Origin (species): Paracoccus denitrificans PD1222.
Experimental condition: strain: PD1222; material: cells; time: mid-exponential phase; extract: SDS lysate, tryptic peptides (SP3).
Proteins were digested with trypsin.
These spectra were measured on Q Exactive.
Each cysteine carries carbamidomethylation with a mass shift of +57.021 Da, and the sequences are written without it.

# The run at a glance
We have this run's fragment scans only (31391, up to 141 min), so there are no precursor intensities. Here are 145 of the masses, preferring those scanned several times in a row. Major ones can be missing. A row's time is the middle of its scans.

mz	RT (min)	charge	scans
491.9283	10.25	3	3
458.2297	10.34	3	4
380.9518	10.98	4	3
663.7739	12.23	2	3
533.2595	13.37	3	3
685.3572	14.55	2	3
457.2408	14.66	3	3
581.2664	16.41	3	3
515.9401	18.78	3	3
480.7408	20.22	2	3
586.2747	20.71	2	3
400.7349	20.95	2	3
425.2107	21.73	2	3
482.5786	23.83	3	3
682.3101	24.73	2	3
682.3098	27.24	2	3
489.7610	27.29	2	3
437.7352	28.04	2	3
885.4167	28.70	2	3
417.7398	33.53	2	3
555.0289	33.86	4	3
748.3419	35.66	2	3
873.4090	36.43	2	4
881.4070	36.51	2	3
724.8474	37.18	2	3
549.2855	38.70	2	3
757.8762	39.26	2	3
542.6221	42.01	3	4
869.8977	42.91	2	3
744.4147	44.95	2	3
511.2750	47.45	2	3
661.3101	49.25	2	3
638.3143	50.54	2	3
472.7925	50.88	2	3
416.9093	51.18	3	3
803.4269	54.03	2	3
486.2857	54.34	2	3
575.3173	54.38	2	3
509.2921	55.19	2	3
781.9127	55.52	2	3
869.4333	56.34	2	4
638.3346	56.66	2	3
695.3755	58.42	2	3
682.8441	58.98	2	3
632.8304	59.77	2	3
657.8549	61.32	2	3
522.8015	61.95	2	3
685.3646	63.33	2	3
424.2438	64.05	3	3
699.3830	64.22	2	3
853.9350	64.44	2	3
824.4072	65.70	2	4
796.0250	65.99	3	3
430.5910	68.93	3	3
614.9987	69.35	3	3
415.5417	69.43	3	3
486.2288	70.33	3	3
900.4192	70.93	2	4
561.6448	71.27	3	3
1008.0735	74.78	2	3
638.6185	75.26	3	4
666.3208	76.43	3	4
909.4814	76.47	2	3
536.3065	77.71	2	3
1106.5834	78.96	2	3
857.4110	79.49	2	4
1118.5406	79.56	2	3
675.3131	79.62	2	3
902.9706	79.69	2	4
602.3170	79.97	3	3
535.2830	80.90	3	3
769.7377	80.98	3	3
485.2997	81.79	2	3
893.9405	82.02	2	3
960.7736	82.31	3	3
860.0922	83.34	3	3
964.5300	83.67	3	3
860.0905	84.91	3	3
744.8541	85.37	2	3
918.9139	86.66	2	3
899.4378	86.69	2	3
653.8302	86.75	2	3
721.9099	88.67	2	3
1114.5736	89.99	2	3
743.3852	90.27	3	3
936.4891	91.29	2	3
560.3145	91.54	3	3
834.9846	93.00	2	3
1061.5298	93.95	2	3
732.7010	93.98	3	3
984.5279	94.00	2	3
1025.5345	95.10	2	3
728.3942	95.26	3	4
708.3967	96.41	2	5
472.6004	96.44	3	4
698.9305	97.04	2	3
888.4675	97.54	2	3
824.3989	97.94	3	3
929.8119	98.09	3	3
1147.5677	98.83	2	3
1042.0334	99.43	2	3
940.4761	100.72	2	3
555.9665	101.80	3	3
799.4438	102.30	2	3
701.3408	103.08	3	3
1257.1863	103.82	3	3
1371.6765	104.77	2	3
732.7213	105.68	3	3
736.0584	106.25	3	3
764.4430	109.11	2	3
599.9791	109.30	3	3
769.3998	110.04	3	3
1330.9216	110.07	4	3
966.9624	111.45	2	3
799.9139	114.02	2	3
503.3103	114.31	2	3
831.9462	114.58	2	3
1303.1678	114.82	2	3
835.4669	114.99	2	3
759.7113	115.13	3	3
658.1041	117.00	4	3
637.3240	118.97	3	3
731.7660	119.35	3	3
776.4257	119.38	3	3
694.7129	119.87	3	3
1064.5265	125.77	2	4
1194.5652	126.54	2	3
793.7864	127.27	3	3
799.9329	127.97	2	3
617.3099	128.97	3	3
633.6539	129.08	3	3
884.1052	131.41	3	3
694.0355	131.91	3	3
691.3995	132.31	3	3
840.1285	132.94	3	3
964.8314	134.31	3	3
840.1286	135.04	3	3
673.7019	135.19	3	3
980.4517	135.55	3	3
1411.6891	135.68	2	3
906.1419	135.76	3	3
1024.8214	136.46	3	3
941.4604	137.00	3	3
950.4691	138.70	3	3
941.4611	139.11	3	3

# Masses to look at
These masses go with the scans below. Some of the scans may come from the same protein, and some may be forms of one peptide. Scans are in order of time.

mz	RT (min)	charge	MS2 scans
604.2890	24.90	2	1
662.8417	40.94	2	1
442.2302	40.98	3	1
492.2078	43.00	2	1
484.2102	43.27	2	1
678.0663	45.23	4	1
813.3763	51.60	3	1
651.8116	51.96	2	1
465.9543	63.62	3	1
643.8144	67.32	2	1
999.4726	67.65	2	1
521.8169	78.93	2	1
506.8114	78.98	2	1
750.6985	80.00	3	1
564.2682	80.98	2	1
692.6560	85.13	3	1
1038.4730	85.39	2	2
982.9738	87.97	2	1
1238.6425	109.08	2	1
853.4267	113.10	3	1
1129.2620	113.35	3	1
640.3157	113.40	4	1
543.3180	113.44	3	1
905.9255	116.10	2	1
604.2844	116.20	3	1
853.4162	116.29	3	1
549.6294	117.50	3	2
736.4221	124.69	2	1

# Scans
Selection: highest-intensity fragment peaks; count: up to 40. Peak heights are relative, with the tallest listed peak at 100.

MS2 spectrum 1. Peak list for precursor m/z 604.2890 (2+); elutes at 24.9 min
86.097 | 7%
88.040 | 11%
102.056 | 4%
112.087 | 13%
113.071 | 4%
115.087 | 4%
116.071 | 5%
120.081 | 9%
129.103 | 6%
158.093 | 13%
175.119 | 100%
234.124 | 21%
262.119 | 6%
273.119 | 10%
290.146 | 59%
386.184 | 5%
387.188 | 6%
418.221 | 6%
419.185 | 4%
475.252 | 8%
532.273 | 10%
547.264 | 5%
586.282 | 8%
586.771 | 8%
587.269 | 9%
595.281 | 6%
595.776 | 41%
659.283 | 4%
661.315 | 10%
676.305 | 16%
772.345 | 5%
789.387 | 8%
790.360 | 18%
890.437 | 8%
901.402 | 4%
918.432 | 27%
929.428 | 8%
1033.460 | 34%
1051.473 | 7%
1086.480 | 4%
Matched peaks: 175.12 = y1 | 290.15 = y2 | 419.19 = y3 | 532.27 = y4 | 661.32 = y5 | 790.36 = y6 | 262.12 = b2 | 418.22 = b3 | 547.26 = b4 | 676.31 = b5 | 789.39 = b6 | 918.43 = b7 | 1033.46 = b8 | 158.09 = y1-NH3 | 273.12 = y2-NH3 | 772.35 = y6-H2O | 929.43 = y7-NH3 | 659.28 = b5-NH3 | 901.40 = b7-NH3 | 234.12 = a2 | 890.44 = a7 | 595.28 = p-H2O 2+ | 595.78 = p-NH3 2+ | 86.10 = immonium L/I | 88.04 = immonium D | 102.06 = immonium E | 112.09 = immonium R-NH3 | 120.08 = immonium F
Possible identities:
#1 NFREEIEDR - 0.99
Source protein: NADH-quinone oxidoreductase chain 1 (nqo1, P29913)

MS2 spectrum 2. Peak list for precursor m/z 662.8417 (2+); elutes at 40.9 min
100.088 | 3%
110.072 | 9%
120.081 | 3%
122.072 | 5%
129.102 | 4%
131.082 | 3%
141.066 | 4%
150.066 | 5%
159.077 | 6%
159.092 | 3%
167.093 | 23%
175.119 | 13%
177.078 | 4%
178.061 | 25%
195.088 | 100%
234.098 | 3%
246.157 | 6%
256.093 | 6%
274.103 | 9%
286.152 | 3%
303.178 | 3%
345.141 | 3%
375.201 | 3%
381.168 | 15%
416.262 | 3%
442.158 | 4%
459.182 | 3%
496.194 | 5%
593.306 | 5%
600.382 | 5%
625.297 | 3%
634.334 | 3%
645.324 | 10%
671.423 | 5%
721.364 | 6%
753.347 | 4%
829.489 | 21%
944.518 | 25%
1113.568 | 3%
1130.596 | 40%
Matched peaks: 175.12 = y1 | 303.18 = y2 | 416.26 = y3 | 600.38 = y5 | 671.42 = y6 | 829.49 = y8 | 944.52 = y9 | 1130.60 = y10 | 634.33 = y11 2+ | 195.09 = b2 | 381.17 = b3 | 496.19 = b4 | 286.15 = y2-NH3 | 1113.57 = y10-NH3 | 177.08 = b2-H2O | 167.09 = a2 | 131.08 = int GT-CO | 141.07 = int GT-H2O | 159.08 = int GT | 256.09 = int DGT-H2O | 274.10 = int DGT | 345.14 = int DGTA | 110.07 = immonium H | 159.09 = immonium W
Possible identities:
#1 GHWDGTAAIIQR - 0.99
Source protein: NADH-quinone oxidoreductase chain 1 (nqo1, P29913)

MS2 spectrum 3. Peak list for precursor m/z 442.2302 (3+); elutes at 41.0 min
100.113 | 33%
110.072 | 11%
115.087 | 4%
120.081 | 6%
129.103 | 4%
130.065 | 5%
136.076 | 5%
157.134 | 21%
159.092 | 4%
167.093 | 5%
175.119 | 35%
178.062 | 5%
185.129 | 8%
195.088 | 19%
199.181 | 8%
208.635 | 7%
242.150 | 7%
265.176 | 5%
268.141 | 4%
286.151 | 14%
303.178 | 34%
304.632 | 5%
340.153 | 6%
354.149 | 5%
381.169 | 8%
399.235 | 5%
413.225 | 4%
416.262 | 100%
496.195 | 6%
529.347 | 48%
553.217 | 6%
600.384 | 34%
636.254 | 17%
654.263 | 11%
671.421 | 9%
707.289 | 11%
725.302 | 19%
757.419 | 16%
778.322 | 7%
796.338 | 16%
The same neutral mass as scan 2, at another charge and at about the same time. The peaks in common include scan 2's b2, b3, b4, y1, y2, y3, y5 and y6.
Matched peaks: 175.12 = y1 | 303.18 = y2 | 416.26 = y3 | 208.64 = y3 2+ | 529.35 = y4 | 265.18 = y4 2+ | 600.38 = y5 | 671.42 = y6 | 195.09 = b2 | 381.17 = b3 | 496.20 = b4 | 553.22 = b5 | 654.26 = b6 | 725.30 = b7 | 796.34 = b8 | 286.15 = y2-NH3 | 399.24 = y3-NH3 | 636.25 = b6-H2O | 707.29 = b7-H2O | 354.15 = b7-H2O 2+ | 778.32 = b8-H2O | 167.09 = a2 | 157.13 = int AI-CO | 185.13 = int AI | 242.15 = int IQ | 110.07 = immonium H | 159.09 = immonium W
Possible identities:
#1 GHWDGTAAIIQR - 0.99
Source protein: NADH-quinone oxidoreductase chain 1 (nqo1, P29913)

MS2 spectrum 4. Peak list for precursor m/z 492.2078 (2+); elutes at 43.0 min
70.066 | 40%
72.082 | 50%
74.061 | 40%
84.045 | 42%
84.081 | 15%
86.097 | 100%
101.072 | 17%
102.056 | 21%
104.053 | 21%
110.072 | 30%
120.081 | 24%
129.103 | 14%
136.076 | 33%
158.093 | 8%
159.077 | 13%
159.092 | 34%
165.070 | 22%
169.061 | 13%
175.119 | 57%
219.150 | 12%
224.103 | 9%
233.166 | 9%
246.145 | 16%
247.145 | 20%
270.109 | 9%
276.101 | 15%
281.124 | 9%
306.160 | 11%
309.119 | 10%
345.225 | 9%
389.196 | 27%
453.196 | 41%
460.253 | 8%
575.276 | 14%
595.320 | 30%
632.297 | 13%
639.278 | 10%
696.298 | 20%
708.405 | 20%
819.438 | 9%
Matched peaks: 175.12 = y1 | 306.16 = y2 | 453.20 = y3 | 639.28 = y4 | 696.30 = y5 | 158.09 = y1-NH3 | 389.20 = y3-CH4SO | 575.28 = y4-CH4SO | 632.30 = y5-CH4SO | 169.06 = b2-H2O | 270.11 = b3-H2O | 102.06 = a1 | 159.08 = a2 | 74.06 = immonium T | 84.05 = immonium E-H2O | 104.05 = immonium M | 159.09 = immonium W
Possible identities:
#1 EGTGWM(+15.99)MR - 0.90
#2 EGTGWMM(+15.99)R - 0.10
Positional isomers that this scan does not fully resolve.
Source protein: NADH-quinone oxidoreductase chain 1 (nqo1, P29913)

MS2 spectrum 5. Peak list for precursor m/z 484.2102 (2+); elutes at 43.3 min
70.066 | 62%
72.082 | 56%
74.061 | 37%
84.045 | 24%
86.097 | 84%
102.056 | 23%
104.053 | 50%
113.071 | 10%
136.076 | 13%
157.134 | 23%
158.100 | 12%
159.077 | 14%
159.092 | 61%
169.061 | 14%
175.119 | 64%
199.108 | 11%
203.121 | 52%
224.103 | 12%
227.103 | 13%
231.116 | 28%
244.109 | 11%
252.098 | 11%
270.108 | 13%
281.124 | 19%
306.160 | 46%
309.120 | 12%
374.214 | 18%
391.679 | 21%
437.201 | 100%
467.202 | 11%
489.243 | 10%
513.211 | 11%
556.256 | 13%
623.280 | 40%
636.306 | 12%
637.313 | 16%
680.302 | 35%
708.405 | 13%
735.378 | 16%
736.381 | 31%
Compared with scan 4, this peptide measures about 16.00 Da lighter. Recurring here: that scan's y1 and y2. Shifted by that mass: that scan's y3 to 437.20, y4 to 623.28, y5 to 680.30.
Matched peaks: 175.12 = y1 | 306.16 = y2 | 437.20 = y3 | 623.28 = y4 | 680.30 = y5 | 169.06 = b2-H2O | 270.11 = b3-H2O | 513.21 = b5-H2O | 102.06 = a1 | 159.08 = a2 | 244.11 = int GW | 74.06 = immonium T | 84.05 = immonium E-H2O | 104.05 = immonium M | 159.09 = immonium W
Possible identities:
#1 EGTGWMMR - 0.99
Source protein: NADH-quinone oxidoreductase chain 1 (nqo1, P29913)

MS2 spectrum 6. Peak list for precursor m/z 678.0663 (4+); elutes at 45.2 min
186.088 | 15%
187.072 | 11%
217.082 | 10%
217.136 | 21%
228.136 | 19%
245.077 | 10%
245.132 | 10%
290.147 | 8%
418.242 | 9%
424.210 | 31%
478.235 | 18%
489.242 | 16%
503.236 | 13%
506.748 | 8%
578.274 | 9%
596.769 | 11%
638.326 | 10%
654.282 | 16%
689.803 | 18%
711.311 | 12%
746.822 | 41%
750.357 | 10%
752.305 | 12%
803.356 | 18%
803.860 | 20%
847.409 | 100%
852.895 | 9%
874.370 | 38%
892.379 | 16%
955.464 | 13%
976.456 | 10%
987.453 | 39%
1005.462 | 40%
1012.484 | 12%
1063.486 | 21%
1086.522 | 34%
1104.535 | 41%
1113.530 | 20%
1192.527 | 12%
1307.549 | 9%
Matched peaks: 290.15 = y2 | 418.24 = y3 | 578.27 = y4 | 750.36 = y6 | 847.41 = y7 | 424.21 = y7 2+ | 976.46 = y8 | 1063.49 = y9 | 1192.53 = y10 | 596.77 = y10 2+ | 1307.55 = y11 | 654.28 = y11 2+ | 689.80 = y12 2+ | 746.82 = y13 2+ | 803.36 = y14 2+ | 852.90 = y15 2+ | 217.08 = b2 | 892.38 = b8 | 1005.46 = b9 | 503.24 = b9 2+ | 1104.54 = b10 | 711.31 = b7-H2O | 874.37 = b8-H2O | 987.45 = b9-H2O | 1086.52 = b10-H2O | 186.09 = int NA | 187.07 = int AD | 228.14 = int IN | 245.08 = int DE | 803.86 = y14 2+ isotope
Possible identities:
#1 ESDGRPSYLVINADESEPATCKDR - 0.99
Source protein: NADH-quinone oxidoreductase chain 1 (nqo1, P29913)

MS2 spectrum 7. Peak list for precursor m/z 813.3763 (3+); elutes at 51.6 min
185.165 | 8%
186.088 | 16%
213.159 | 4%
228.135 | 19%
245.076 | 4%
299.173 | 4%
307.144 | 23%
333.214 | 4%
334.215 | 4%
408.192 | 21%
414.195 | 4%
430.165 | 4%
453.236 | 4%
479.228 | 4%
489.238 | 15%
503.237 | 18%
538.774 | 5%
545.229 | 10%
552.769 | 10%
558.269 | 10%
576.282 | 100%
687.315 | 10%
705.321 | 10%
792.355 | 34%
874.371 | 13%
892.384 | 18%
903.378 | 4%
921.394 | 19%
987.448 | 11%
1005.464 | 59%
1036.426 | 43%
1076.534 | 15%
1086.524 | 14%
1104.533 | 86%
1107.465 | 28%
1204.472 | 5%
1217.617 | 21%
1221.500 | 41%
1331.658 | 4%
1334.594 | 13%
Relative to scan 6, the neutral mass is about 271.13 Da lighter. Shared peaks include that scan's b8, b9, b9 2+ and b10. Moved by the same mass: scan 6's y4 to 307.14 (y2 here), y6 to 479.23 (y4 here), y7 to 576.28 (y5 here), y8 to 705.32 (y6 here), y9 to 792.36 (y7 here).
Matched peaks: 307.14 = y2 | 408.19 = y3 | 479.23 = y4 | 576.28 = y5 | 705.32 = y6 | 792.36 = y7 | 921.39 = y8 | 1036.43 = y9 | 1107.47 = y10 | 1221.50 = y11 | 1334.59 = y12 | 545.23 = b5 | 892.38 = b8 | 1005.46 = b9 | 503.24 = b9 2+ | 1104.53 = b10 | 552.77 = b10 2+ | 1217.62 = b11 | 1331.66 = b12 | 558.27 = y5-H2O | 687.32 = y6-H2O | 903.38 = y8-H2O | 1204.47 = y11-NH3 | 874.37 = b8-H2O | 987.45 = b9-H2O | 1086.52 = b10-H2O | 1076.53 = a10 | 185.17 = int LV-CO | 186.09 = int NA | 213.16 = int LV | 228.14 = int IN | 245.08 = int DE | 299.17 = int INA | 414.20 = int INAD
Possible identities:
#1 ESDGRPSYLVINADESEPATCK - 0.99
Source protein: NADH-quinone oxidoreductase chain 1 (nqo1, P29913)

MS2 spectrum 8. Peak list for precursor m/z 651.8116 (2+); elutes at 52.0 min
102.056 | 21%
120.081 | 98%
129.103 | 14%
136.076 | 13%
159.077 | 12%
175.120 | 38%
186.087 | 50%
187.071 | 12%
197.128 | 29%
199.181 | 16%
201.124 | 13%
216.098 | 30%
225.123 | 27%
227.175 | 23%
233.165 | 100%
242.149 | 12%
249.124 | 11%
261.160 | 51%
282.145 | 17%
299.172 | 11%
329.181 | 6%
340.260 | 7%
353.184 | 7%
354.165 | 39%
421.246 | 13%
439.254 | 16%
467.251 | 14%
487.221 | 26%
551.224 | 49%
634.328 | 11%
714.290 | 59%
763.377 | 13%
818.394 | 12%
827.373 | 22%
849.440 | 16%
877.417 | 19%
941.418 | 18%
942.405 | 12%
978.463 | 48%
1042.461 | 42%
Matched peaks: 175.12 = y1 | 551.22 = y5 | 714.29 = y6 | 827.37 = y7 | 941.42 = y8 | 1042.46 = y9 | 261.16 = b2 | 763.38 = y7-CH4SO | 877.42 = y8-CH4SO | 978.46 = y9-CH4SO | 233.17 = a2 | 216.10 = int TN | 249.12 = int FT | 329.18 = int TNL | 120.08 = immonium F | 136.08 = immonium Y
Possible identities:
#1 IFTNLYGM(+15.99)GDR - 0.99
Source protein: NADH-quinone oxidoreductase chain 1 (nqo1, P29913)

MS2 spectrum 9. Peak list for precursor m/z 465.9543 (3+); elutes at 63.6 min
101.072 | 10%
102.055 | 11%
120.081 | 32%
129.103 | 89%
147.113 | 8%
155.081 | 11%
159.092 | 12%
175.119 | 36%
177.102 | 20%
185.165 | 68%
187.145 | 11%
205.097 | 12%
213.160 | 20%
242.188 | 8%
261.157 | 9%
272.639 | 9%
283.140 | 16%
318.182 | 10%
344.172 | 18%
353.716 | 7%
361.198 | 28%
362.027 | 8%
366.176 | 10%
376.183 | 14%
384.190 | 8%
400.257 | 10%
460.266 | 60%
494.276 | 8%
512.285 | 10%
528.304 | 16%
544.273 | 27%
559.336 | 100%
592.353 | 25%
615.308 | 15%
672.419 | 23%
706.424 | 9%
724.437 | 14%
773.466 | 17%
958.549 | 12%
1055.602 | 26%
Matched peaks: 175.12 = y1 | 361.20 = y2 | 460.27 = y3 | 559.34 = y4 | 672.42 = y5 | 773.47 = y6 | 958.55 = y8 | 1055.60 = y9 | 528.30 = y9 2+ | 592.35 = y10 2+ | 213.16 = b2 | 724.44 = b7 | 344.17 = y2-NH3 | 706.42 = b7-H2O | 353.72 = b7-H2O 2+ | 185.17 = a2 | 155.08 = int PG | 242.19 = int LK | 283.14 = int PGQ | 384.19 = int PGQT | 101.07 = immonium Q | 159.09 = immonium W
Possible identities:
#1 VLKPGQTLVVWR - 0.99
Source protein: Resolvase, N-terminal domain (Pden_1202, A1B1B3)

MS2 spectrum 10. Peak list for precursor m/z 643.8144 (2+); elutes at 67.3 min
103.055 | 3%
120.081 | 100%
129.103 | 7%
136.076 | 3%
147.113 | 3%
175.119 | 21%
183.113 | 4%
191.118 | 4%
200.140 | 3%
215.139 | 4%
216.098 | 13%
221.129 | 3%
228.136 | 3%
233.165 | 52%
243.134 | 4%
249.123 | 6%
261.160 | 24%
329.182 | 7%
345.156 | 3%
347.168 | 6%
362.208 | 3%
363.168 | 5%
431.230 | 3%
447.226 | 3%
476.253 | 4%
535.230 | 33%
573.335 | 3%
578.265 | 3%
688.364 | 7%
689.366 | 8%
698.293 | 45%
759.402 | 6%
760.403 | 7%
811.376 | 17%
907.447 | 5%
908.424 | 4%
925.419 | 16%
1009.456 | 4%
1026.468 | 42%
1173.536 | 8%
Against scan 8, the neutral mass is about 15.99 Da lighter. Recurring here: scan 8's b2 and y1. Shifted by that mass: scan 8's y5 to 535.23, y6 to 698.29, y7 to 811.38, y8 to 925.42, y9 to 1026.47.
Matched peaks: 175.12 = y1 | 347.17 = y3 | 535.23 = y5 | 698.29 = y6 | 811.38 = y7 | 925.42 = y8 | 1026.47 = y9 | 1173.54 = y10 | 261.16 = b2 | 362.21 = b3 | 476.25 = b4 | 578.27 = y10-H2O 2+ | 233.17 = a2 | 200.14 = int NL-CO | 216.10 = int TN | 221.13 = int FT-CO | 228.14 = int NL | 249.12 = int FT | 329.18 = int TNL | 345.16 = int FTN-H2O | 363.17 = int FTN | 120.08 = immonium F | 136.08 = immonium Y
Possible identities:
#1 IFTNLYGMGDR - 0.99
Source protein: NADH-quinone oxidoreductase chain 1 (nqo1, P29913)

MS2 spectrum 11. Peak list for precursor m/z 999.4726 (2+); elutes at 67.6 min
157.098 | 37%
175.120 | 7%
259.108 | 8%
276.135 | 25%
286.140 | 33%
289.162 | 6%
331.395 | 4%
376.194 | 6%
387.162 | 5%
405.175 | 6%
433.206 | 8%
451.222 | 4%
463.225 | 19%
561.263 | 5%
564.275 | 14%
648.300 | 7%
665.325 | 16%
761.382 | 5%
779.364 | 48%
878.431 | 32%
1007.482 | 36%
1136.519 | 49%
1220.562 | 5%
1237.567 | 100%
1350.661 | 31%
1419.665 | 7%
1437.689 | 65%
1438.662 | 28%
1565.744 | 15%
Matched peaks: 175.12 = y1 | 289.16 = y3 | 376.19 = y4 | 463.23 = y5 | 564.28 = y6 | 665.33 = y7 | 779.36 = y8 | 878.43 = y9 | 1007.48 = y10 | 1136.52 = y11 | 1237.57 = y12 | 1350.66 = y13 | 1437.69 = y14 | 1565.74 = y15 | 157.10 = b2 | 286.14 = b3 | 433.21 = b4 | 561.26 = b5 | 648.30 = b6 | 761.38 = b7 | 1419.67 = y14-H2O | 276.14 = int FQ | 405.18 = int EFQ
Possible identities:
#1 GVEFQSLTEEVNTTSSGGR - 0.99
Source protein: Resolvase, N-terminal domain (Pden_1202, A1B1B3)

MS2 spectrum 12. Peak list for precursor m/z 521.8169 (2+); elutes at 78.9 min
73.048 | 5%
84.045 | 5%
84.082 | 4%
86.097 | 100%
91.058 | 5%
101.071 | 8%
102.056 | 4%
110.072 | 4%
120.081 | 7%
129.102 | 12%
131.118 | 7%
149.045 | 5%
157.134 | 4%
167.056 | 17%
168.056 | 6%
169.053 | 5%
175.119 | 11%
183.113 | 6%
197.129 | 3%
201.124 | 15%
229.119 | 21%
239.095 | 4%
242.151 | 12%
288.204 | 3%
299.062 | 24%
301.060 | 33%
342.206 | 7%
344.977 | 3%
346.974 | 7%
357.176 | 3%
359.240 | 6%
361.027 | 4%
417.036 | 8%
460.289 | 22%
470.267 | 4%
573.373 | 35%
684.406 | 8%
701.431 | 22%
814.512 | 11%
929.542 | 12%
Matched peaks: 175.12 = y1 | 288.20 = y2 | 359.24 = y3 | 460.29 = y4 | 573.37 = y5 | 701.43 = y6 | 814.51 = y7 | 929.54 = y8 | 229.12 = b2 | 342.21 = b3 | 470.27 = b4 | 201.12 = a2 | 242.15 = int LQ | 357.18 = int DLQ | 84.05 = immonium Q-NH3 | 86.10 = immonium L/I | 101.07 = immonium Q
Possible identities:
#1 LDLQLTALR - 0.99
Source protein: Resolvase, N-terminal domain (Pden_1202, A1B1B3)

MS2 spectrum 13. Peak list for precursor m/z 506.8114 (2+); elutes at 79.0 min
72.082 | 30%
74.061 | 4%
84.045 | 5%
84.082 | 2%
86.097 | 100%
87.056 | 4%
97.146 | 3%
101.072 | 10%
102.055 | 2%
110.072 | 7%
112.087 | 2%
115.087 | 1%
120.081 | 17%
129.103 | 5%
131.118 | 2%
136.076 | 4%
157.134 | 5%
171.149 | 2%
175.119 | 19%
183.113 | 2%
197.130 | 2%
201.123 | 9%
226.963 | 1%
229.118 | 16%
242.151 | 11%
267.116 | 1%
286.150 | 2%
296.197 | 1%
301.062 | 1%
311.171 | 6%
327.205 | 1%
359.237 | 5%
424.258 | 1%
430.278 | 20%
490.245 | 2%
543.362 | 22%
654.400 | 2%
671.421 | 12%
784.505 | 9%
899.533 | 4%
Matched peaks: 175.12 = y1 | 359.24 = y3 | 430.28 = y4 | 543.36 = y5 | 671.42 = y6 | 784.51 = y7 | 899.53 = y8 | 229.12 = b2 | 654.40 = y6-NH3 | 201.12 = a2 | 242.15 = int LQ | 84.05 = immonium Q-NH3 | 86.10 = immonium L/I | 101.07 = immonium Q | 112.09 = immonium R-NH3
Possible identities:
#1 LDLQIAALR - 0.99
Source protein: a variant or close relative of Resolvase, N-terminal domain (Pden_1202, A1B1B3)

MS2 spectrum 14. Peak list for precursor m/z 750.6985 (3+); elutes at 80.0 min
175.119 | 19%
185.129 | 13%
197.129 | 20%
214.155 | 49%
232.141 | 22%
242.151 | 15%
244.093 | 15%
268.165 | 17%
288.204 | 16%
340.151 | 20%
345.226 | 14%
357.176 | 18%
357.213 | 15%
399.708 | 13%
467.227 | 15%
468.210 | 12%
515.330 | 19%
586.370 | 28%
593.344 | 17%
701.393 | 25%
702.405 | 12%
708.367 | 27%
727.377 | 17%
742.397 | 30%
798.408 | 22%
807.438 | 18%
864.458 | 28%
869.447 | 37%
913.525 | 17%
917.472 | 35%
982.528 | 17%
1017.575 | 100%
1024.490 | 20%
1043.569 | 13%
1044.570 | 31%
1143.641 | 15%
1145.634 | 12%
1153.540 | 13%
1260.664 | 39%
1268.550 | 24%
Matched peaks: 175.12 = y1 | 232.14 = y2 | 345.23 = y3 | 515.33 = y5 | 586.37 = y6 | 701.39 = y7 | 864.46 = y8 | 1024.49 = y9 | 1153.54 = y10 | 1268.55 = y11 | 727.38 = b6 | 798.41 = b7 | 399.71 = b7 2+ | 869.45 = b8 | 982.53 = b9 | 244.09 = int DAG
Possible identities:
#1 EREALQAAIDECYDAGLLGR - 0.99
Source protein: NADH-quinone oxidoreductase chain 1 (nqo1, P29913)
Likely interfering peptide: QIDQPLVDAYLAR (2+, m/z 751.40): 242.15 = b2 | 357.18 = b3 | 593.34 = y5 | 708.37 = y6 | 807.44 = y7 | 1017.58 = y9 | 1145.63 = y10 | 1260.66 = y11

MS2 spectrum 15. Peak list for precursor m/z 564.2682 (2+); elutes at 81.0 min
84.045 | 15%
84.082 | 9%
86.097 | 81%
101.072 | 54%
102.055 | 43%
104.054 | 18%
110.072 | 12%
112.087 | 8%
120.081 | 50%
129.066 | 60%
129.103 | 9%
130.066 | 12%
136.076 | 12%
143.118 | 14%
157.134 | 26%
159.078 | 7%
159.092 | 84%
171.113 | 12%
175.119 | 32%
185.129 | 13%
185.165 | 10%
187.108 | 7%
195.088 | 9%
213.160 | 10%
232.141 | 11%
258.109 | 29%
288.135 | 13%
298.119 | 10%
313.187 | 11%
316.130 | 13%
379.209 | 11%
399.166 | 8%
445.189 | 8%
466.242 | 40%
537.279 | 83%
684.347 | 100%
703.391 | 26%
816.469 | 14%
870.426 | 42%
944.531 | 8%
Matched peaks: 175.12 = y1 | 232.14 = y2 | 379.21 = y3 | 466.24 = y4 | 537.28 = y5 | 684.35 = y6 | 870.43 = y7 | 129.07 = b2 | 258.11 = b3 | 101.07 = a2 | 159.08 = int AS | 288.14 = int EW-CO | 298.12 = int EW-H2O | 316.13 = int EW | 84.05 = immonium E-H2O | 102.06 = immonium E | 112.09 = immonium R-NH3 | 120.08 = immonium F | 159.09 = immonium W
Possible identities:
#1 GAEWFASFGR - 0.99
Source protein: NADH-quinone oxidoreductase chain 1 (nqo1, P29913)

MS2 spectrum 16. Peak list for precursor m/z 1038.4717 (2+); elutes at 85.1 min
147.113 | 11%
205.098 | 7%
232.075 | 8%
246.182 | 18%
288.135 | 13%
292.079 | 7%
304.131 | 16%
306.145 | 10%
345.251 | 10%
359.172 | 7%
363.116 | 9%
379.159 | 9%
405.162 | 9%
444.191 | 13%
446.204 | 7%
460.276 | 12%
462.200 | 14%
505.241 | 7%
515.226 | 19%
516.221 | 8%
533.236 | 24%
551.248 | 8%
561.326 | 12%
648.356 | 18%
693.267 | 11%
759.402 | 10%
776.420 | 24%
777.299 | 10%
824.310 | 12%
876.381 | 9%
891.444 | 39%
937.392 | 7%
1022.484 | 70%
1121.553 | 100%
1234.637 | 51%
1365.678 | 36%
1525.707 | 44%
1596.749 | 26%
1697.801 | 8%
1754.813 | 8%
Matched peaks: 147.11 = y1 | 246.18 = y2 | 345.25 = y3 | 460.28 = y4 | 561.33 = y5 | 648.36 = y6 | 776.42 = y7 | 891.44 = y8 | 1022.48 = y9 | 1121.55 = y10 | 1234.64 = y11 | 1365.68 = y12 | 1525.71 = y13 | 1596.75 = y14 | 1697.80 = y15 | 1754.81 = y16 | 379.16 = b4 | 551.25 = b6 | 304.13 = b3-H2O | 462.20 = b5-H2O | 533.24 = b6-H2O | 693.27 = b7-H2O | 824.31 = b8-H2O | 937.39 = b9-H2O | 205.10 = int FG | 232.08 = int AC | 288.14 = int FGT-H2O | 292.08 = int CM | 306.15 = int FGT | 363.12 = int ACM | 405.16 = int CMI
Possible identities:
#1 SSFGTACMIVMDQSTDVVK - 0.99
Source protein: NADH-quinone oxidoreductase chain 1 (nqo1, P29913)

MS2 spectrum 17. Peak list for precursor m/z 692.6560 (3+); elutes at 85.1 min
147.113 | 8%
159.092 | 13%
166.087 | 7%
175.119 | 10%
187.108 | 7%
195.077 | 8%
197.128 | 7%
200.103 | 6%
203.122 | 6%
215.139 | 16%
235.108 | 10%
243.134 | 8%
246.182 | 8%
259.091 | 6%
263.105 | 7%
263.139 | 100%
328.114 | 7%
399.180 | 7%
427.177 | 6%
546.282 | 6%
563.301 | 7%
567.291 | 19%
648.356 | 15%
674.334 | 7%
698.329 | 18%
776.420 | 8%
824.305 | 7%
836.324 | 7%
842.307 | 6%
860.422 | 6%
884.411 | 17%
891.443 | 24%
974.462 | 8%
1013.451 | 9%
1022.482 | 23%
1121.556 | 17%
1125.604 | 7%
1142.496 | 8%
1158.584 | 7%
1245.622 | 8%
The same neutral mass as scan 16, in a different charge state and at about the same time. Recurring here: scan 16's y1, y2, y6, y7, y8, y9 and y10.
Matched peaks: 147.11 = y1 | 246.18 = y2 | 648.36 = y6 | 776.42 = y7 | 891.44 = y8 | 1022.48 = y9 | 1121.56 = y10 | 674.33 = y12-H2O 2+ | 824.31 = b8-H2O
Possible identities:
#1 SSFGTACMIVMDQSTDVVK - 0.90
Source protein: NADH-quinone oxidoreductase chain 1 (nqo1, P29913)

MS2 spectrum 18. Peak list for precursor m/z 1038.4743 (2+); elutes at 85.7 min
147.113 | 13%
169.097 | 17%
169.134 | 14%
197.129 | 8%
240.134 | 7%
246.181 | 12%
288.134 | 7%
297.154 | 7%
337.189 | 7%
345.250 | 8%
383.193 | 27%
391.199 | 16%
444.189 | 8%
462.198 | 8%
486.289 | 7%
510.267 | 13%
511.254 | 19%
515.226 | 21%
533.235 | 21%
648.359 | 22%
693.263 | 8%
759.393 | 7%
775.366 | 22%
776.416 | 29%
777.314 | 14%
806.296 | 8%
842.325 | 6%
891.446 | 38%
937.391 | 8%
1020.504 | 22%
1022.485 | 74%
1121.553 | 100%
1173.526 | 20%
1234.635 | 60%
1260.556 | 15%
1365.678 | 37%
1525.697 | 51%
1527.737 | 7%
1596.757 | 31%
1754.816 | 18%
Same precursor as scan 16. Recurring here: that scan's y8, y9, y10, y11, y12, y13, y14 and y16.
Matched peaks: 147.11 = y1 | 246.18 = y2 | 345.25 = y3 | 648.36 = y6 | 776.42 = y7 | 891.45 = y8 | 1022.49 = y9 | 1121.55 = y10 | 1234.64 = y11 | 1365.68 = y12 | 1525.70 = y13 | 1596.76 = y14 | 1754.82 = y16 | 842.33 = b8 | 759.39 = y7-NH3 | 462.20 = b5-H2O | 533.24 = b6-H2O | 693.26 = b7-H2O | 937.39 = b9-H2O
Possible identities:
#1 SSFGTACMIVMDQSTDVVK - 0.99
Source protein: NADH-quinone oxidoreductase chain 1 (nqo1, P29913)

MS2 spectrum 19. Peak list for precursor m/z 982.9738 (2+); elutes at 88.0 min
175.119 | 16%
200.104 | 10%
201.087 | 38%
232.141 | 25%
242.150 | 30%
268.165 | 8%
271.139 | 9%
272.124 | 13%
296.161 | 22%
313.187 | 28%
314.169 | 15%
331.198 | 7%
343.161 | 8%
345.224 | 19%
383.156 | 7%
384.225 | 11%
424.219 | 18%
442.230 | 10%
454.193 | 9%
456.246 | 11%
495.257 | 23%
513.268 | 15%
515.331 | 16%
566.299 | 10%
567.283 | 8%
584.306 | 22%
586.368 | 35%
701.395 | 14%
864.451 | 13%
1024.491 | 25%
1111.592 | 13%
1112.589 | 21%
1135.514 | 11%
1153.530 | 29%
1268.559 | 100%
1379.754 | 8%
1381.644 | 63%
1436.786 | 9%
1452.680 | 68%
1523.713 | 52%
Against scan 14, this peptide measures about 285.14 Da lighter. The peaks in common include scan 14's y3, y5, y6, y7, y8, y9, y10 and y11. Shifted by that mass: scan 14's b6 to 442.23 (b4 here), b7 to 513.27 (b5 here), b8 to 584.31 (b6 here).
Matched peaks: 175.12 = y1 | 232.14 = y2 | 345.22 = y3 | 515.33 = y5 | 586.37 = y6 | 701.40 = y7 | 864.45 = y8 | 1024.49 = y9 | 1153.53 = y10 | 1268.56 = y11 | 1381.64 = y12 | 1452.68 = y13 | 1523.71 = y14 | 201.09 = b2 | 314.17 = b3 | 442.23 = b4 | 513.27 = b5 | 584.31 = b6 | 1135.51 = y10-H2O | 296.16 = b3-H2O | 424.22 = b4-H2O | 495.26 = b5-H2O | 566.30 = b6-H2O | 567.28 = b6-NH3 | 200.10 = int QA | 242.15 = int LQ | 271.14 = int QAA | 313.19 = int ALQ | 384.23 = int ALQA
Possible identities:
#1 EALQAAIDECYDAGLLGR - 0.99
Source protein: NADH-quinone oxidoreductase chain 1 (nqo1, P29913)

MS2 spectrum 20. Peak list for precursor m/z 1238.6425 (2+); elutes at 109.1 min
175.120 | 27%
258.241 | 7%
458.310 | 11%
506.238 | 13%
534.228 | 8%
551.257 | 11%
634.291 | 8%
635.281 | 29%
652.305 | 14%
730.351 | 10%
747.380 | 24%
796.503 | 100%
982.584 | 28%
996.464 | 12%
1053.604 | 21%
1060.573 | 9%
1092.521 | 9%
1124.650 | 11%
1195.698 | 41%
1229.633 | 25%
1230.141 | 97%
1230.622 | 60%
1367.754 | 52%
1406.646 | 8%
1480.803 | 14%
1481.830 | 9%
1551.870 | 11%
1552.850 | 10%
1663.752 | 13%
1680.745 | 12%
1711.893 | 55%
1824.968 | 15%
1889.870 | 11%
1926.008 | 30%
Matched peaks: 175.12 = y1 | 458.31 = y4 | 796.50 = y7 | 982.58 = y8 | 1053.60 = y9 | 1124.65 = y10 | 1195.70 = y11 | 1367.75 = y13 | 1480.80 = y14 | 1551.87 = y15 | 1711.89 = y16 | 1824.97 = y17 | 1926.01 = y18 | 1060.57 = y20 2+ | 551.26 = b5 | 652.31 = b6 | 996.46 = b9 | 534.23 = b5-NH3 | 634.29 = b6-H2O | 635.28 = b6-NH3 | 747.38 = b7-H2O | 1092.52 = b10-NH3 | 1406.65 = b14-NH3 | 1663.75 = b16-NH3 | 1229.63 = p-H2O 2+ | 1230.14 = p-NH3 2+
Possible identities:
#1 QVEGHTICALGDAAAWPIQGLIR - 0.99
Source protein: NADH-quinone oxidoreductase chain 1 (nqo1, P29913)

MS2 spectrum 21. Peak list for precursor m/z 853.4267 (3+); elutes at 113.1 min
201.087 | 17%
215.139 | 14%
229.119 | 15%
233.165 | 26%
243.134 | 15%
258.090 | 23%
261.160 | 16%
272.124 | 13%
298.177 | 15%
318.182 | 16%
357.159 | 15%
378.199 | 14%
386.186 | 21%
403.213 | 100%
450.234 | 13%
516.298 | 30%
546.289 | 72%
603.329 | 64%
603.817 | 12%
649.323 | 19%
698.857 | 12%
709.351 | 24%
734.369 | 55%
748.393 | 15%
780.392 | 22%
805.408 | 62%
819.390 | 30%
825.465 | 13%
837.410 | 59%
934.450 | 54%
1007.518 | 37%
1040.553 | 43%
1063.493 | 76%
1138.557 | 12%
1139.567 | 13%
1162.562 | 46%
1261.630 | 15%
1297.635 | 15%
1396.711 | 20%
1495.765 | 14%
Matched peaks: 403.21 = y3 | 516.30 = y4 | 603.33 = y5 | 734.37 = y6 | 805.41 = y7 | 934.45 = y8 | 1063.49 = y9 | 1162.56 = y10 | 1261.63 = y11 | 261.16 = b2 | 318.18 = b3 | 825.47 = b8 | 1040.55 = b10 | 1297.64 = b12 | 649.32 = b12 2+ | 1396.71 = b13 | 698.86 = b13 2+ | 1495.77 = b14 | 748.39 = b14 2+ | 386.19 = y3-NH3 | 233.17 = a2 | 201.09 = int EA | 215.14 = int LT | 229.12 = int VE | 258.09 = int PC | 298.18 = int SIP | 357.16 = int PCV
Possible identities:
#1 LFGLTGHVNTPCVVEEAMSIPMR - 0.99
Source protein: NADH-quinone oxidoreductase chain 1 (nqo1, P29913)

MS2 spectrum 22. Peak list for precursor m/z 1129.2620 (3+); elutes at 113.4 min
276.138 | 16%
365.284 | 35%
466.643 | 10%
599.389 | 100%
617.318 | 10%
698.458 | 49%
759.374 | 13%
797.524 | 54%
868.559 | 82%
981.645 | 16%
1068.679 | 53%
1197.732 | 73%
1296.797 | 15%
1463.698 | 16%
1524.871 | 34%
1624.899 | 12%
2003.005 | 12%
Matched peaks: 599.39 = y5 | 698.46 = y6 | 797.52 = y7 | 868.56 = y8 | 981.65 = y9 | 1068.68 = y10 | 1197.73 = y11 | 1296.80 = y12 | 1524.87 = y14 | 276.14 = b2 | 617.32 = b5 | 1463.70 = b14
Possible identities:
#1 M(+15.99)KPPFPAGAGLYGCPTTVNNVESIAVVPTILR - 0.90
Source protein: NADH-quinone oxidoreductase chain 1 (nqo1, P29913)

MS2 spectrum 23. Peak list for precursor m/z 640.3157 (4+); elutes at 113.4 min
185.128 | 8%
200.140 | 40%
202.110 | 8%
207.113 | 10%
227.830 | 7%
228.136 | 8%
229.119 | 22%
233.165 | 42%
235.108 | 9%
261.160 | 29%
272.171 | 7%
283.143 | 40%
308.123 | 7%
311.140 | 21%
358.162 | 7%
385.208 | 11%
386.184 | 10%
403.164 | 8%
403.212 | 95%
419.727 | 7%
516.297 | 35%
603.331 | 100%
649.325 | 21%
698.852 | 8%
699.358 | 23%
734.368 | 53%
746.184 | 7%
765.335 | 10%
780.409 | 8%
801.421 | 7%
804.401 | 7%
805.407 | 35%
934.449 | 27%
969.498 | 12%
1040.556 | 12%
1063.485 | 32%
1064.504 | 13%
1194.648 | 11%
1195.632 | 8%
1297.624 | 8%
The same neutral mass as scan 21, at another charge and at about the same time. Recurring here: that scan's b13 2+, y3, y4, y5, y6, y7, y8 and y9.
Matched peaks: 403.21 = y3 | 202.11 = y3 2+ | 516.30 = y4 | 603.33 = y5 | 734.37 = y6 | 805.41 = y7 | 934.45 = y8 | 1063.49 = y9 | 1064.50 = y19 2+ | 261.16 = b2 | 1040.56 = b10 | 1297.62 = b12 | 649.33 = b12 2+ | 698.85 = b13 2+ | 386.18 = y3-NH3 | 804.40 = b15-NH3 2+ | 233.17 = a2 | 229.12 = int VE | 358.16 = int VEE
Possible identities:
#1 LFGLTGHVNTPCVVEEAMSIPMR - 0.90
Source protein: NADH-quinone oxidoreductase chain 1 (nqo1, P29913)

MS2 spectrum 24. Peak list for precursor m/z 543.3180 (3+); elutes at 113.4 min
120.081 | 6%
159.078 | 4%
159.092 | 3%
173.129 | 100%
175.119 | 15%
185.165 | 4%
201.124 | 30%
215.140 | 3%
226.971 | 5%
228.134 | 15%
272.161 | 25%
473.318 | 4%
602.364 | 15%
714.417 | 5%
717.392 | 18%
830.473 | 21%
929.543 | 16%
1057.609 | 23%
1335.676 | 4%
Matched peaks: 175.12 = y1 | 473.32 = y4 | 602.36 = y5 | 717.39 = y6 | 830.47 = y7 | 929.54 = y8 | 1057.61 = y9 | 714.42 = y13 2+ | 201.12 = b2 | 173.13 = a2 | 159.08 = int TG | 215.14 = int LT | 228.13 = int VQ | 272.16 = int LTG
Possible identities:
#1 SLTGLVQVIDELGKR - 0.99
Source protein: Resolvase, N-terminal domain (Pden_1202, A1B1B3)

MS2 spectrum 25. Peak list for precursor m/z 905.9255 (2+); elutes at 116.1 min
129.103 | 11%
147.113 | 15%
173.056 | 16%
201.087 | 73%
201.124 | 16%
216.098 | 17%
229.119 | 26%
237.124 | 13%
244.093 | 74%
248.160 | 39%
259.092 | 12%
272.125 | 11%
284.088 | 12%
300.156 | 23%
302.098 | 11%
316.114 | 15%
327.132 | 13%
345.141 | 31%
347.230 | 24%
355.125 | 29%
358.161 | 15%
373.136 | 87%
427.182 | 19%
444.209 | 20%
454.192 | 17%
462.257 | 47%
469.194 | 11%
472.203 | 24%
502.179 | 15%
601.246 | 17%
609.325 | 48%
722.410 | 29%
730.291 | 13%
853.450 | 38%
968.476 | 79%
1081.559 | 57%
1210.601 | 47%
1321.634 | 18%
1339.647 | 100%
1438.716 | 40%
Matched peaks: 147.11 = y1 | 248.16 = y2 | 347.23 = y3 | 462.26 = y4 | 609.33 = y5 | 722.41 = y6 | 853.45 = y7 | 968.48 = y8 | 1081.56 = y9 | 1210.60 = y10 | 1339.65 = y11 | 1438.72 = y12 | 173.06 = b2 | 244.09 = b3 | 373.14 = b4 | 472.20 = b5 | 601.25 = b6 | 730.29 = b7 | 129.10 = y1-H2O | 1321.63 = y11-H2O | 355.13 = b4-H2O | 454.19 = b5-H2O | 216.10 = a3 | 345.14 = a4 | 444.21 = a5 | 201.09 = int AE | 201.12 = int VT | 229.12 = int EV | 259.09 = int EE | 300.16 = int AEV | 316.11 = int DAE | 358.16 = int EVE
Possible identities:
#1 GDAEVEEIDMLFDVTK - 0.99
Source protein: NADH-quinone oxidoreductase chain 1 (nqo1, P29913)

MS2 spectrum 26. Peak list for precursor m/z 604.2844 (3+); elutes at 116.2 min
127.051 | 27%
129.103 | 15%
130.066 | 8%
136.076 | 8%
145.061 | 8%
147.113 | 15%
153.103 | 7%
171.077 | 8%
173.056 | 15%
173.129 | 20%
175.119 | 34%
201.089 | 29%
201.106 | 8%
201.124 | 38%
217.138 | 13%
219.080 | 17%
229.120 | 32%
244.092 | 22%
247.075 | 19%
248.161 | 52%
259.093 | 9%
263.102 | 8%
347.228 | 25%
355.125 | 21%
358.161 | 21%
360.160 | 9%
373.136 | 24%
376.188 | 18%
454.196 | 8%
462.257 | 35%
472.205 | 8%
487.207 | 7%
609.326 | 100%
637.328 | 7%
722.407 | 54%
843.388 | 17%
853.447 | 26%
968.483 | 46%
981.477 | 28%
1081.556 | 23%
The same neutral mass as scan 25, in a different charge state and at about the same time. Shared peaks include that scan's y2, y3, y4, y5, y6, y7, y8 and y9.
Matched peaks: 147.11 = y1 | 248.16 = y2 | 347.23 = y3 | 462.26 = y4 | 609.33 = y5 | 722.41 = y6 | 853.45 = y7 | 968.48 = y8 | 1081.56 = y9 | 173.06 = b2 | 244.09 = b3 | 373.14 = b4 | 472.21 = b5 | 129.10 = y1-H2O | 355.13 = b4-H2O | 454.20 = b5-H2O | 145.06 = a2 | 173.13 = int VT-CO | 201.09 = int AE | 201.12 = int VT | 219.08 = int DM-CO | 229.12 = int EV | 247.08 = int DM | 259.09 = int EE | 263.10 = int FD | 358.16 = int EVE | 360.16 = int IDM | 376.19 = int LFD | 487.21 = int EVEE
Possible identities:
#1 GDAEVEEIDMLFDVTK - 0.99
Source protein: NADH-quinone oxidoreductase chain 1 (nqo1, P29913)

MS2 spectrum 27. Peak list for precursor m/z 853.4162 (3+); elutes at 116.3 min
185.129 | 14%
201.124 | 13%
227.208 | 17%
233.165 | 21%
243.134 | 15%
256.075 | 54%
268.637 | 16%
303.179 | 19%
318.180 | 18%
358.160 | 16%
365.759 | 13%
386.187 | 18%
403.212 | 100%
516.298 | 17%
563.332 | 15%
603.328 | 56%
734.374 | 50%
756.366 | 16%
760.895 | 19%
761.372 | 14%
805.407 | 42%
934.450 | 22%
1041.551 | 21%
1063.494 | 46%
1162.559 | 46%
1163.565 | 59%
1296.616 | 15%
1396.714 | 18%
Same neutral mass as scan 23, in a different charge state, but 3 min later. Recurring here: scan 23's y3, y4, y5, y6, y7, y8 and y9.
Matched peaks: 403.21 = y3 | 516.30 = y4 | 603.33 = y5 | 734.37 = y6 | 805.41 = y7 | 934.45 = y8 | 1063.49 = y9 | 1162.56 = y10 | 318.18 = b3 | 1396.71 = b13 | 386.19 = y3-NH3 | 233.17 = a2 | 201.12 = int SI | 358.16 = int VEE | 1163.57 = y10 isotope
Possible identities:
#1 LFGLTGHVNTPCVVEEAMSIPMR - 0.90
Source protein: NADH-quinone oxidoreductase chain 1 (nqo1, P29913)

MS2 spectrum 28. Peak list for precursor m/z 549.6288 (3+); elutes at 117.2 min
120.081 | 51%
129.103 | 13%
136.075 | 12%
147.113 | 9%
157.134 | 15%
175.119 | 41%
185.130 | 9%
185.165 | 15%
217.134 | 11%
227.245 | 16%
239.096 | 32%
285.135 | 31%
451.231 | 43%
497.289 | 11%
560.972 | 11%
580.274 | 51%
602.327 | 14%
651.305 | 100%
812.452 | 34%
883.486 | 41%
Matched peaks: 175.12 = y1 | 451.23 = y3 | 580.27 = y4 | 651.31 = y5 | 497.29 = b4 | 812.45 = b7 | 883.49 = b8 | 185.17 = a2 | 157.13 = int AL-CO | 185.13 = int AL | 285.14 = int FH | 120.08 = immonium F
Possible identities:
#1 LVFHIMAALAEFER - 0.99
Source protein: Resolvase, N-terminal domain (Pden_1202, A1B1B3)

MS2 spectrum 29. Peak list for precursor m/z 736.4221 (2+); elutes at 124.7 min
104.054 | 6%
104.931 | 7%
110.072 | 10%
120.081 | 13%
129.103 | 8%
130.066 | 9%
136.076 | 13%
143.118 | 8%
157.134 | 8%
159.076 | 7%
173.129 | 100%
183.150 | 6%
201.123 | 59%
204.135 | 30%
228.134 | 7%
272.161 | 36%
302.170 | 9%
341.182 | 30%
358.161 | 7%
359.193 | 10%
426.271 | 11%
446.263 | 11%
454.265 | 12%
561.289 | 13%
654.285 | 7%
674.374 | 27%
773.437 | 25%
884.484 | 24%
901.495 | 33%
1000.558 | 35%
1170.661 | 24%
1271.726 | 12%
Compared with scan 24, the neutral mass is about 156.10 Da lighter. The peaks in common include scan 24's b2. Shifted by that mass: that scan's y5 to 446.26 (y4 here), y6 to 561.29 (y5 here), y7 to 674.37 (y6 here), y8 to 773.44 (y7 here), y9 to 901.50 (y8 here).
Matched peaks: 204.14 = y2 | 446.26 = y4 | 561.29 = y5 | 674.37 = y6 | 773.44 = y7 | 901.50 = y8 | 1000.56 = y9 | 1170.66 = y11 | 1271.73 = y12 | 201.12 = b2 | 302.17 = b3 | 359.19 = b4 | 129.10 = y1-H2O | 884.48 = y8-NH3 | 341.18 = b4-H2O | 454.27 = b5-H2O | 173.13 = a2 | 159.08 = int TG | 228.13 = int VQ | 272.16 = int LTG | 358.16 = int IDE
Possible identities:
#1 SLTGLVQVIDELGK - 0.99
Source protein: Resolvase, N-terminal domain (Pden_1202, A1B1B3)

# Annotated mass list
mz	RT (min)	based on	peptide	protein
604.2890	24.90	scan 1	NFREEIEDR	nqo1
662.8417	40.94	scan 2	GHWDGTAAIIQR	nqo1
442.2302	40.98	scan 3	GHWDGTAAIIQR	nqo1
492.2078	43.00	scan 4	EGTGWM(+15.99)MR (site uncertain)	nqo1
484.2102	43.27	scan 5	EGTGWMMR	nqo1
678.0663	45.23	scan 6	ESDGRPSYLVINADESEPATCKDR	nqo1
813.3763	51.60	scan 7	ESDGRPSYLVINADESEPATCK	nqo1
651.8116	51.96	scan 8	IFTNLYGM(+15.99)GDR	nqo1
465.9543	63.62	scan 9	VLKPGQTLVVWR	Resolvase, N-terminal domain (A1B1B3)
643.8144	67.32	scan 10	IFTNLYGMGDR	nqo1
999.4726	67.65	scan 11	GVEFQSLTEEVNTTSSGGR	Resolvase, N-terminal domain (A1B1B3)
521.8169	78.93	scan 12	LDLQLTALR	Resolvase, N-terminal domain (A1B1B3)
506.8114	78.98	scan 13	LDLQIAALR	a variant or close relative of Resolvase, N-terminal domain (A1B1B3)
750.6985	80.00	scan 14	EREALQAAIDECYDAGLLGR	nqo1
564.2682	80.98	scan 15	GAEWFASFGR	nqo1
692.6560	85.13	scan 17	SSFGTACMIVMDQSTDVVK	nqo1
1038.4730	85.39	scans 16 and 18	SSFGTACMIVMDQSTDVVK	nqo1
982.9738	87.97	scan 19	EALQAAIDECYDAGLLGR	nqo1
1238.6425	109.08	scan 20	QVEGHTICALGDAAAWPIQGLIR	nqo1
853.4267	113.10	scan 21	LFGLTGHVNTPCVVEEAMSIPMR	nqo1
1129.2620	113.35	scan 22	M(+15.99)KPPFPAGAGLYGCPTTVNNVESIAVVPTILR	nqo1
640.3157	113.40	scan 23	LFGLTGHVNTPCVVEEAMSIPMR	nqo1
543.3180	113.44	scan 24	SLTGLVQVIDELGKR	Resolvase, N-terminal domain (A1B1B3)
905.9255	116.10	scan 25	GDAEVEEIDMLFDVTK	nqo1
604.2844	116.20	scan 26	GDAEVEEIDMLFDVTK	nqo1
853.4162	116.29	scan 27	LFGLTGHVNTPCVVEEAMSIPMR	nqo1
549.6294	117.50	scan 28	LVFHIMAALAEFER	Resolvase, N-terminal domain (A1B1B3)
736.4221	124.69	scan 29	SLTGLVQVIDELGK	Resolvase, N-terminal domain (A1B1B3)

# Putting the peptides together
- Scans 1, 2, 3, 4, 5, 6, 7, 8, 10, 14, 15, 16, 17, 18, 19, 20, 21, 22, 23, 25, 26 and 27: 14 peptides of NADH-quinone oxidoreductase chain 1 (nqo1, P29913). These scans cover residues 8-18, 27-38, 72-95, 132-151, 192-223, 225-234, 242-264, 314-332, 354-361 and 369-416 of its 431 residues.
- Scans 9, 11, 12, 13, 24, 28 and 29: 7 peptides of Resolvase, N-terminal domain (Pden_1202, A1B1B3) or of its close relatives.